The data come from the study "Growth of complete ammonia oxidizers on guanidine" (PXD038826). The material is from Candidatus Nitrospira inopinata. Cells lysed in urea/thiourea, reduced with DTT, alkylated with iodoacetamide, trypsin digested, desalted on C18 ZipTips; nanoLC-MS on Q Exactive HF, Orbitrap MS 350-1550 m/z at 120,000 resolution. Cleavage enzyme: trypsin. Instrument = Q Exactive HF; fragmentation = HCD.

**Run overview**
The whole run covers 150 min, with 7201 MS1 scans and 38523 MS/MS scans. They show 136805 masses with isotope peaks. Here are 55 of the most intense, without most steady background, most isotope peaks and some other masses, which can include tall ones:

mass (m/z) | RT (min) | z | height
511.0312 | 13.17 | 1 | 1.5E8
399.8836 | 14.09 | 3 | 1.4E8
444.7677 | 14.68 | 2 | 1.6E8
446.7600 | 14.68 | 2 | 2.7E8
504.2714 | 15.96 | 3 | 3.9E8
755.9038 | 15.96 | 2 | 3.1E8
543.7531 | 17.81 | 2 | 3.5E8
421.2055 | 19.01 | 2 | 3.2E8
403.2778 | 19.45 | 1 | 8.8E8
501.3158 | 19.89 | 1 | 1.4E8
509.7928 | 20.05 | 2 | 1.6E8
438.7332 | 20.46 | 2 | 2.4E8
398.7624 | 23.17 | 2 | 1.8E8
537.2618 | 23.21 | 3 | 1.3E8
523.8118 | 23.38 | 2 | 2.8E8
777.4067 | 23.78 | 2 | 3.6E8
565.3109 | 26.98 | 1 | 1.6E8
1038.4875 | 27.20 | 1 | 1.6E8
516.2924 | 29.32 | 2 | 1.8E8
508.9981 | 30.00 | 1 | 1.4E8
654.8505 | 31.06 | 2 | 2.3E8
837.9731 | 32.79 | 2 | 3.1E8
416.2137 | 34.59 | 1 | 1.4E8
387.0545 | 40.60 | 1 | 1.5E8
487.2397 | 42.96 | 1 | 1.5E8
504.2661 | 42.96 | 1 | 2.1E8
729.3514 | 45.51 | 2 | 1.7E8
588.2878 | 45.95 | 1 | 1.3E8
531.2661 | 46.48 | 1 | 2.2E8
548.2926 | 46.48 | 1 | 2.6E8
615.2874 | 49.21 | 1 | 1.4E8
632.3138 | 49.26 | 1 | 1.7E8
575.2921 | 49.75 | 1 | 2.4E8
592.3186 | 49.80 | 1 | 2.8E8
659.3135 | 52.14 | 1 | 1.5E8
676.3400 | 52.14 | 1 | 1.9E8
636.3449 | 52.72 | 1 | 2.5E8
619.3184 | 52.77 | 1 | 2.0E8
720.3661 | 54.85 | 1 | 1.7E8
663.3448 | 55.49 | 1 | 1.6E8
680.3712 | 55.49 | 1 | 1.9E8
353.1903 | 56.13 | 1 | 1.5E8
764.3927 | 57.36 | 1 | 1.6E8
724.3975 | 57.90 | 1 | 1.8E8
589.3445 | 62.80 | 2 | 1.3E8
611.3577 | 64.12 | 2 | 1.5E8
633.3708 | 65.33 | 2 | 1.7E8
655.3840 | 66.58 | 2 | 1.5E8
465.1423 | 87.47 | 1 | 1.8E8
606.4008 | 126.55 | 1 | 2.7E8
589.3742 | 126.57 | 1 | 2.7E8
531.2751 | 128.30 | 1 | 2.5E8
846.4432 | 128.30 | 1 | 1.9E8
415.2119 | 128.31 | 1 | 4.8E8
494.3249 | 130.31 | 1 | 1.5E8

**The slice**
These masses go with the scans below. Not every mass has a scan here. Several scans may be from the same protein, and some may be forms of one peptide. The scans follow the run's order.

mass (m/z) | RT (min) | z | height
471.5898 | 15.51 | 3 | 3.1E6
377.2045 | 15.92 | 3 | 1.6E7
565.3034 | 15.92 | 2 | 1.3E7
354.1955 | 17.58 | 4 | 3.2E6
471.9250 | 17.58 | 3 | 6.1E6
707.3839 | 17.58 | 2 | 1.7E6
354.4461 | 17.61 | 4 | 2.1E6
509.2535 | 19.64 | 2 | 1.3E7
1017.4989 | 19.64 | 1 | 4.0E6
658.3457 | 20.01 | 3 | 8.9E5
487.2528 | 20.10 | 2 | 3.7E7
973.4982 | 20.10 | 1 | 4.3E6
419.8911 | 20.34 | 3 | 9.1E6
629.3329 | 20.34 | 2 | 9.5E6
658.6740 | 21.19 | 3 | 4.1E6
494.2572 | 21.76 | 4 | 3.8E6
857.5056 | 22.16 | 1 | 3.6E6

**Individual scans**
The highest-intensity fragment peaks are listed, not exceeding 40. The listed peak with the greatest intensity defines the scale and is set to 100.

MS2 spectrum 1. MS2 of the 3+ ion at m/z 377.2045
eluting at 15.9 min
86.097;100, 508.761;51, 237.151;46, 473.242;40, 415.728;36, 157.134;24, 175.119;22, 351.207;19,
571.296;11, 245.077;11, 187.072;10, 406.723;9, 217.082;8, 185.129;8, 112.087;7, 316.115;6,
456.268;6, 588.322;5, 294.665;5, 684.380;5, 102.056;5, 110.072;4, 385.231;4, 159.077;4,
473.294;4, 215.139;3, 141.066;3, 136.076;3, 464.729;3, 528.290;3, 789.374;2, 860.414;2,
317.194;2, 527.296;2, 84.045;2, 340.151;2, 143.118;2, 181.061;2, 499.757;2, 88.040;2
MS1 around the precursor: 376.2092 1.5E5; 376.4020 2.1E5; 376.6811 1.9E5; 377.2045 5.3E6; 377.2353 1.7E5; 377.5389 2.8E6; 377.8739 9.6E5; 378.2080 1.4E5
Possible sequences: {"LADELDAARR": 0.99}
Source protein: Putative Outer membrane protein, OmpA/MotB family (NITINOP_3176, A0A0S4L0I5, Candidatus Nitrospira)
Fragment assignments:
L/I immonium: 86.097
y9(2+): 508.761
y4(2+): 237.151
y8(2+): 473.242
y7(2+): 415.728
a2: 157.134
y1: 175.119
y6(2+): 351.207
y5-NH3: 571.296
DE internal: 245.077
AD internal: 187.072
y7-H2O(2+): 406.723
DE-CO internal: 217.082
b2: 185.129
R-NH3 immonium: 112.087
ADE internal: 316.115
y4-NH3: 456.268
y5: 588.322
y5(2+): 294.665
y6-NH3: 684.380
E immonium: 102.056
y3-NH3: 385.231
AD-CO internal: 159.077
y4: 473.294
y8-NH3(2+): 464.729
E-H2O immonium: 84.045
y9-H2O(2+): 499.757
D immonium: 88.040

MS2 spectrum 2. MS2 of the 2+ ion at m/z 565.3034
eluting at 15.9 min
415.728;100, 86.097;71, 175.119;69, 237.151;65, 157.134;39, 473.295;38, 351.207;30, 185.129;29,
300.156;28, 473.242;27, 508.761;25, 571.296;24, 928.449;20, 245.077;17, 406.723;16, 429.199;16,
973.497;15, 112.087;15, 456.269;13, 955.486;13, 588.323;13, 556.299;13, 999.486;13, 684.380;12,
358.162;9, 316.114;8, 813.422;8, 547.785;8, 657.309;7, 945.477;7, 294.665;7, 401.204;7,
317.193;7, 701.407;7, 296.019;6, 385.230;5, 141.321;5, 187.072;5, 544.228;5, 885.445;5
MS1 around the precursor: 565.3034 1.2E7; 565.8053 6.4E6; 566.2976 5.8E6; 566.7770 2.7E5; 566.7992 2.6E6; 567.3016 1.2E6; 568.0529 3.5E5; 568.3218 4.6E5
Same neutral mass as scan 1, at another charge and at about the same time. Shared peaks include scan 1's y1, y4, y5, y5(2+), y6(2+), y7(2+), y8(2+) and y9(2+).
Possible sequences: {"LADELDAARR": 0.99}
Source protein: Putative Outer membrane protein, OmpA/MotB family (NITINOP_3176, A0A0S4L0I5, Candidatus Nitrospira)
Fragment assignments:
y7(2+): 415.728
L/I immonium: 86.097
y1: 175.119
a2: 157.134
y4: 473.295
y6(2+): 351.207
b2: 185.129
b3: 300.156
y8(2+): 473.242
y9(2+): 508.761
y5-NH3: 571.296
y8-NH3: 928.449
DE internal: 245.077
y7-H2O(2+): 406.723
b4: 429.199
R-NH3 immonium: 112.087
y4-NH3: 456.269
b9: 955.486
y5: 588.323
parent-H2O(2+): 556.299
y9-NH3: 999.486
y6-NH3: 684.380
DEL internal: 358.162
ADE internal: 316.114
y7-NH3: 813.422
b6: 657.309
y8: 945.477
y5(2+): 294.665
a4: 401.204
y6: 701.407
y3-NH3: 385.230
AD internal: 187.072

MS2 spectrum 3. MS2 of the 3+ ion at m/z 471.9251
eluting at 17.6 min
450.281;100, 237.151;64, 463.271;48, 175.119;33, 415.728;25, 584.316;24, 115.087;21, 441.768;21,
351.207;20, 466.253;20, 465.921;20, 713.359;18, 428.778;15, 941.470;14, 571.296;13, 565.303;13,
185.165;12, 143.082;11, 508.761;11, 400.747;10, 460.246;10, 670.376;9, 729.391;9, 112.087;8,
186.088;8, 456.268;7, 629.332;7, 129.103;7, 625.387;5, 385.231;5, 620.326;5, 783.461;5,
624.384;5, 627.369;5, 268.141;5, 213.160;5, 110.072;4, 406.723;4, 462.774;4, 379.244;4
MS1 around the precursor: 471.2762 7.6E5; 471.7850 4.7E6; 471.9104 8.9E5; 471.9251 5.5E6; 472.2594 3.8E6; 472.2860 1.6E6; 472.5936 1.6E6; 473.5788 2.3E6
Compared with scan 2, the neutral mass is about 284.16 Da heavier. Shared peaks include scan 2's y1, y6(2+), y7(2+) and y9(2+). Shifted by that mass: that scan's b3 to 584.316 (b5 here), b4 to 713.359 (b6 here), b6 to 941.470 (b8 here).
Possible sequences: {"QRLADELDAARR": 0.98}
Source protein: Putative Outer membrane protein, OmpA/MotB family (NITINOP_3176, A0A0S4L0I5, Candidatus Nitrospira)
Fragment assignments:
y4(2+): 237.151
y1: 175.119
y7(2+): 415.728
b5: 584.316
AA-CO internal: 115.087
y6(2+): 351.207
parent-NH3(3+): 466.253
parent-H2O(3+): 465.921
b6: 713.359
b8: 941.470
y5-NH3: 571.296
y10(2+): 565.303
AA internal: 143.082
y9(2+): 508.761
R-NH3 immonium: 112.087
y4-NH3: 456.268
y3-NH3: 385.231
b11(2+): 620.326
b2-NH3: 268.141
y7-H2O(2+): 406.723

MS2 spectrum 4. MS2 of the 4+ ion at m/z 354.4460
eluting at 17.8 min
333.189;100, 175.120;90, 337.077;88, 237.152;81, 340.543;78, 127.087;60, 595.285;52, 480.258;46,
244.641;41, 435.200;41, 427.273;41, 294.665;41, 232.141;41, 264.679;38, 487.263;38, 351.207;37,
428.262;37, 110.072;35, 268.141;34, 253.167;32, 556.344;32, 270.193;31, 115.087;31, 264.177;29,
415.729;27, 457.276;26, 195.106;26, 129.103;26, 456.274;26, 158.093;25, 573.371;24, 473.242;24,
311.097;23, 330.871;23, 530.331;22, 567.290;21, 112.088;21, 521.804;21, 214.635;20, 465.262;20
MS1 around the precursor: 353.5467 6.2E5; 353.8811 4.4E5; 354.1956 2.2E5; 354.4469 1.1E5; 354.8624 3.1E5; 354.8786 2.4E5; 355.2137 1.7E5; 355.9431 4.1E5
Possible sequences: {"QRLADELDAARR at M+1": 0.99}
Source protein: Putative Outer membrane protein, OmpA/MotB family (NITINOP_3176, A0A0S4L0I5, Candidatus Nitrospira)
Fragment assignments:
y1: 175.120
y4(2+): 237.152
y5(2+): 294.665
y6(2+): 351.207
b2-NH3: 268.141
y7(2+): 415.729
y4-NH3: 456.274
y1-NH3: 158.093
y8(2+): 473.242
b5-NH3: 567.290
R-NH3 immonium: 112.088

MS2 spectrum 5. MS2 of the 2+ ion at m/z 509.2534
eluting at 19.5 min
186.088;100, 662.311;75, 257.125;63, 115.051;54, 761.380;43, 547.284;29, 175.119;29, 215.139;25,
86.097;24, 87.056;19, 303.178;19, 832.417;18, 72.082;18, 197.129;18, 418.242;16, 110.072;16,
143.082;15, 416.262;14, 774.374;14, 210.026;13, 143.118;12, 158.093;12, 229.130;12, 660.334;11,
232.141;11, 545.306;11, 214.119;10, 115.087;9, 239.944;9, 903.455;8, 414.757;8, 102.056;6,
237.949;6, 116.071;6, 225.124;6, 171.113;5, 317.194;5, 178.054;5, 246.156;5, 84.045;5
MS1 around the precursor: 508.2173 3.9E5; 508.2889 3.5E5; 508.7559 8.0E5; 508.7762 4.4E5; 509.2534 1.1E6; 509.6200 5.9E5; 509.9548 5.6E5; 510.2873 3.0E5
Possible sequences: {"[+43.0058]-AAAVDETAAR": 0.90}
Source protein: Putative Outer membrane protein, OmpA/MotB family (NITINOP_3176, A0A0S4L0I5, Candidatus Nitrospira)
Fragment assignments:
b2: 186.088
y6: 662.311
b3: 257.125
b1: 115.051
y7: 761.380
y5: 547.284
y1: 175.119
a1: 87.056
y8: 832.417
V immonium: 72.082
y4: 418.242
AA internal: 143.082
AV-CO internal: 143.118
a2: 158.093
a3: 229.130
AA-CO internal: 115.087
y9: 903.455
E immonium: 102.056
AV internal: 171.113
y3: 317.194
y2: 246.156
E-H2O immonium: 84.045

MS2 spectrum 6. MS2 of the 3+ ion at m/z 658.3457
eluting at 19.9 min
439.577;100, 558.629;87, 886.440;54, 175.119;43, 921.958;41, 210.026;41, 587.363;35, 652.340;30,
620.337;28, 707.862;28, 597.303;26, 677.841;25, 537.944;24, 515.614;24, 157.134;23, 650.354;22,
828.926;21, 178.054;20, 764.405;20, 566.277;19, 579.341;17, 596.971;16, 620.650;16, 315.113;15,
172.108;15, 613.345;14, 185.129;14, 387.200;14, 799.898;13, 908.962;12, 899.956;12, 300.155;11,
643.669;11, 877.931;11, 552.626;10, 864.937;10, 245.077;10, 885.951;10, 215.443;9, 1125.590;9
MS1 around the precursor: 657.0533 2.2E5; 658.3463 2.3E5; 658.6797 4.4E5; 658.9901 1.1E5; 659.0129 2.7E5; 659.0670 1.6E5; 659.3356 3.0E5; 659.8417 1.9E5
Relative to scan 2, this peptide measures about 843.42 Da heavier. Recurring here: that scan's b2, b3 and y1.
Possible sequences: {"LADELDAARRQNGTLSSR": 0.60}
Source protein: Putative Outer membrane protein, OmpA/MotB family (NITINOP_3176, A0A0S4L0I5, Candidatus Nitrospira), if the peptide is right
Fragment assignments:
y15(3+): 558.629
y16-NH3(2+): 886.440
y1: 175.119
y17-NH3(2+): 921.958
parent-H2O(3+): 652.340
y6: 620.337
y13-NH3(2+): 707.862
y16(3+) M+1: 597.303
a2: 157.134
y12-NH3(2+): 650.354
y15-NH3(2+): 828.926
y14-NH3(2+): 764.405
y16(3+): 596.971
y17(3+): 620.650
b2: 185.129
b17(2+): 899.956
b3: 300.155
y16-H2O(2+): 885.951

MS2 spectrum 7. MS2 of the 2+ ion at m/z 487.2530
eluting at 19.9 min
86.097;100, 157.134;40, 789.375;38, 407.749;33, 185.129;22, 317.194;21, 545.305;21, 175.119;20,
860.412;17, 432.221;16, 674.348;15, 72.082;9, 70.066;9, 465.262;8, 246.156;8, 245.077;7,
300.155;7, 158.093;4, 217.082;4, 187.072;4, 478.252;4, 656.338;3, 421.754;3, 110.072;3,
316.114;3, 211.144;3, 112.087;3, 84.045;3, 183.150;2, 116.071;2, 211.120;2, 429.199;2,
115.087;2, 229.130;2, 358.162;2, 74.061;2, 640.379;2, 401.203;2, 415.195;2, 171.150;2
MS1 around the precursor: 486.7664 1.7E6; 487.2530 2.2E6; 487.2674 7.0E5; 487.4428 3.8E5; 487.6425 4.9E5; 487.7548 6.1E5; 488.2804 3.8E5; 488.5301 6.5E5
Compared with scan 1, this peptide measures about 156.10 Da lighter. Recurring here: scan 1's b2 and y1. Moved by the same mass: that scan's y4 to 317.194 (y3 here), y5 to 432.221 (y4 here).
Possible sequences: {"LADELDAAR": 0.99}
Source protein: Putative Outer membrane protein, OmpA/MotB family (NITINOP_3176, A0A0S4L0I5, Candidatus Nitrospira)
Fragment assignments:
L/I immonium: 86.097
a2: 157.134
y7: 789.375
b2: 185.129
y3: 317.194
y5: 545.305
y1: 175.119
y8: 860.412
y4: 432.221
y6: 674.348
y2: 246.156
DE internal: 245.077
b3: 300.155
y1-NH3: 158.093
DE-CO internal: 217.082
AD internal: 187.072
parent-H2O(2+): 478.252
y6-H2O: 656.338
ADE internal: 316.114
R-NH3 immonium: 112.087
E-H2O immonium: 84.045
b4: 429.199
y2-NH3: 229.130
DEL internal: 358.162
a4: 401.203
y4-NH3: 415.195

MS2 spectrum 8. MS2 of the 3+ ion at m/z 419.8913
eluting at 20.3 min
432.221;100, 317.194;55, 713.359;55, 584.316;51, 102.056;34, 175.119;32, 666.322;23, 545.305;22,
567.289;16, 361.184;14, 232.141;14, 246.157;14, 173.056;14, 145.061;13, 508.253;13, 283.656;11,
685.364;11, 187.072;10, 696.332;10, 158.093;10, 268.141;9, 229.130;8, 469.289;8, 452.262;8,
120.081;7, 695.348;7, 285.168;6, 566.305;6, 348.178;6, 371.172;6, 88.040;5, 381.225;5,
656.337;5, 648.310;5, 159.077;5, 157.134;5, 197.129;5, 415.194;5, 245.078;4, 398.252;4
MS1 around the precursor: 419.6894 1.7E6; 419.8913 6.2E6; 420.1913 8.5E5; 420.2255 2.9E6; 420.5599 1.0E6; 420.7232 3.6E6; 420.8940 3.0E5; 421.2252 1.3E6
Relative to scan 3, the neutral mass is about 156.10 Da lighter. The peaks in common include scan 3's b5, b6 and y1.
Possible sequences: {"QRLADELDAAR": 0.99}
Source protein: Putative Outer membrane protein, OmpA/MotB family (NITINOP_3176, A0A0S4L0I5, Candidatus Nitrospira)
Fragment assignments:
y4: 432.221
y3: 317.194
b6: 713.359
b5: 584.316
E immonium: 102.056
y1: 175.119
y5: 545.305
b5-NH3: 567.289
y2: 246.157
b5-H2O(2+): 283.656
a6: 685.364
AD internal: 187.072
b6-NH3: 696.332
y1-NH3: 158.093
b2-NH3: 268.141
y2-NH3: 229.130
b4: 469.289
b4-NH3: 452.262
b6-H2O: 695.348
b2: 285.168
b5-H2O: 566.305
b6-H2O(2+): 348.178
D immonium: 88.040
b3-NH3: 381.225
y6-H2O: 656.337
AD-CO internal: 159.077
y4-NH3: 415.194
DE internal: 245.078
b3: 398.252

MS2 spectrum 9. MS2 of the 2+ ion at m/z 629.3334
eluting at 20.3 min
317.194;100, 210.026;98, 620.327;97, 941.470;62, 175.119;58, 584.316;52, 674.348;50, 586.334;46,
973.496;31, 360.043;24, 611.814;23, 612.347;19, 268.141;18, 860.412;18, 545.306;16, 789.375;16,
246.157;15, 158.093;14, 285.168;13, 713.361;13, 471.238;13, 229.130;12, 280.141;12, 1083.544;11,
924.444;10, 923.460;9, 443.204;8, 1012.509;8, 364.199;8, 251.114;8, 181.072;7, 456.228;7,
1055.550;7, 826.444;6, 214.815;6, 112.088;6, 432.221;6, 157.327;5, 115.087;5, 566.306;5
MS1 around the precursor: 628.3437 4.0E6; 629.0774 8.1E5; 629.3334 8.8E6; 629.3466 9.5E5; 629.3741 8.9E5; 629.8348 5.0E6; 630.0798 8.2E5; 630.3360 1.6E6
The same neutral mass as scan 8, at another charge and at about the same time. Recurring here: that scan's b2, b5, b6, y1, y2, y3, y4 and y5.
Possible sequences: {"QRLADELDAAR": 0.99}
Source protein: Putative Outer membrane protein, OmpA/MotB family (NITINOP_3176, A0A0S4L0I5, Candidatus Nitrospira)
Fragment assignments:
y3: 317.194
parent-H2O(2+): 620.327
b8: 941.470
y1: 175.119
b5: 584.316
y6: 674.348
y9: 973.496
b2-NH3: 268.141
y8: 860.412
y5: 545.306
y7: 789.375
y2: 246.157
y1-NH3: 158.093
b2: 285.168
b6: 713.361
b8(2+): 471.238
y2-NH3: 229.130
b10: 1083.544
b8-NH3: 924.444
b8-H2O: 923.460
b9: 1012.509
a10: 1055.550
b7: 826.444
R-NH3 immonium: 112.088
y4: 432.221
b5-H2O: 566.306

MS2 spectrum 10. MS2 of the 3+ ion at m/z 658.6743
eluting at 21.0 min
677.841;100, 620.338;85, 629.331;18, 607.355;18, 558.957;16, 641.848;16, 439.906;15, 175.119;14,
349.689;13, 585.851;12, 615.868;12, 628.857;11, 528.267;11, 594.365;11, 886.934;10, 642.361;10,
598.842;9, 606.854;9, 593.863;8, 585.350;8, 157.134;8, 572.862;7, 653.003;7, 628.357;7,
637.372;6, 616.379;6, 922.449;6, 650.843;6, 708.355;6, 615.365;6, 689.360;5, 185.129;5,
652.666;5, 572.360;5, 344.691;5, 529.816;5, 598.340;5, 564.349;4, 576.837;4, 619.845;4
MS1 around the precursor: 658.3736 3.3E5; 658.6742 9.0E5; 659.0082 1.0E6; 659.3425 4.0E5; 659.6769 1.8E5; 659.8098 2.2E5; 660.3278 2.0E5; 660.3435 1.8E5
Possible sequences: {"LADELDAARRQN[+0.9840]GTLSSR": 0.45}
Source protein: Putative Outer membrane protein, OmpA/MotB family (NITINOP_3176, A0A0S4L0I5, Candidatus Nitrospira), if the peptide is right
Fragment assignments:
b12(2+): 677.841
y6: 620.338
y15(3+): 558.957
y1: 175.119
y16-NH3(2+): 886.934
a2: 157.134
parent-NH3(3+): 653.003
y17-NH3(2+): 922.449
y12-NH3(2+): 650.843
y13-NH3(2+): 708.355
b2: 185.129
parent-H2O(3+): 652.666

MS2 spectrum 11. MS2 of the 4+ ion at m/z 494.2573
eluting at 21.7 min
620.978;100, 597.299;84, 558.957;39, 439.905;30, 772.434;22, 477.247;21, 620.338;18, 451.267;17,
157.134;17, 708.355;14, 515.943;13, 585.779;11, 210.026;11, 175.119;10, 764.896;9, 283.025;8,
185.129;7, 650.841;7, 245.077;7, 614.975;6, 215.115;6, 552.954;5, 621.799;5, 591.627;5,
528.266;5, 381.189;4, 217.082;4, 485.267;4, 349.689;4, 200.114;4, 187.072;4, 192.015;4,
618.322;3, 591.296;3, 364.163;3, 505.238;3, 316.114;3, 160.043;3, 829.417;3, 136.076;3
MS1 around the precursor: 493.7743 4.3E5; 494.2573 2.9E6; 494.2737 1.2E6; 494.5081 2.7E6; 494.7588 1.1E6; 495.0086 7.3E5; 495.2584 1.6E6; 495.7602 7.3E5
Possible sequences: {"LADELDAARRQN[+0.9840]GTLSSR": 0.60}
Source protein: Putative Outer membrane protein, OmpA/MotB family (NITINOP_3176, A0A0S4L0I5, Candidatus Nitrospira), if the peptide is right
Fragment assignments:
y17(3+): 620.978
y16(3+): 597.299
y15(3+): 558.957
y12(3+): 439.905
y6: 620.338
a2: 157.134
y13-NH3(2+): 708.355
y14(3+): 515.943
y1: 175.119
y14-NH3(2+): 764.896
b2: 185.129
y12-NH3(2+): 650.841
DE internal: 245.077
DE-CO internal: 217.082
AD internal: 187.072
ADE internal: 316.114
y15-NH3(2+): 829.417

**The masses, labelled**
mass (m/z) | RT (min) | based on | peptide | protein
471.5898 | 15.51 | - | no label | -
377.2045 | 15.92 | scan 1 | LADELDAARR | Putative Outer membrane protein, OmpA/MotB family (A0A0S4L0I5)
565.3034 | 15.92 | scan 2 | LADELDAARR | Putative Outer membrane protein, OmpA/MotB family (A0A0S4L0I5)
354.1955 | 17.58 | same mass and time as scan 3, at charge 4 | QRLADELDAARR | Putative Outer membrane protein, OmpA/MotB family (A0A0S4L0I5)
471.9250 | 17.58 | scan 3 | QRLADELDAARR | Putative Outer membrane protein, OmpA/MotB family (A0A0S4L0I5)
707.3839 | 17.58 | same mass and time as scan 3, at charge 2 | QRLADELDAARR | Putative Outer membrane protein, OmpA/MotB family (A0A0S4L0I5)
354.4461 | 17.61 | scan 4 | QRLADELDAARR at M+1 | Putative Outer membrane protein, OmpA/MotB family (A0A0S4L0I5)
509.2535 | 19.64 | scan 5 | [+43.0058]-AAAVDETAAR | Putative Outer membrane protein, OmpA/MotB family (A0A0S4L0I5)
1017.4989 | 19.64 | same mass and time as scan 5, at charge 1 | [+43.0058]-AAAVDETAAR | Putative Outer membrane protein, OmpA/MotB family (A0A0S4L0I5)
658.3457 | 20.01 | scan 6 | LADELDAARRQNGTLSSR (uncertain) | Putative Outer membrane protein, OmpA/MotB family (A0A0S4L0I5), if the peptide is right
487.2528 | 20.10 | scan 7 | LADELDAAR | Putative Outer membrane protein, OmpA/MotB family (A0A0S4L0I5)
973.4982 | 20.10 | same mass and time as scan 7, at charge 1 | LADELDAAR | Putative Outer membrane protein, OmpA/MotB family (A0A0S4L0I5)
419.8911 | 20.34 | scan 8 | QRLADELDAAR | Putative Outer membrane protein, OmpA/MotB family (A0A0S4L0I5)
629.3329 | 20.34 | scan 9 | QRLADELDAAR | Putative Outer membrane protein, OmpA/MotB family (A0A0S4L0I5)
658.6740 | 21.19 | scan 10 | LADELDAARRQN[+0.9840]GTLSSR (only a guess) | Putative Outer membrane protein, OmpA/MotB family (A0A0S4L0I5), if the peptide is right
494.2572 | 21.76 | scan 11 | LADELDAARRQN[+0.9840]GTLSSR (uncertain) | Putative Outer membrane protein, OmpA/MotB family (A0A0S4L0I5), if the peptide is right
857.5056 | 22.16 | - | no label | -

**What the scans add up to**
- Scans 1, 2, 3, 4, 5, 7, 8 and 9: 5 peptides of Putative Outer membrane protein, OmpA/MotB family (NITINOP_3176, A0A0S4L0I5, Candidatus Nitrospira). These scans cover residues 48-57 and 66-77 of its 304 residues. Scans 6, 10 and 11 may belong here too.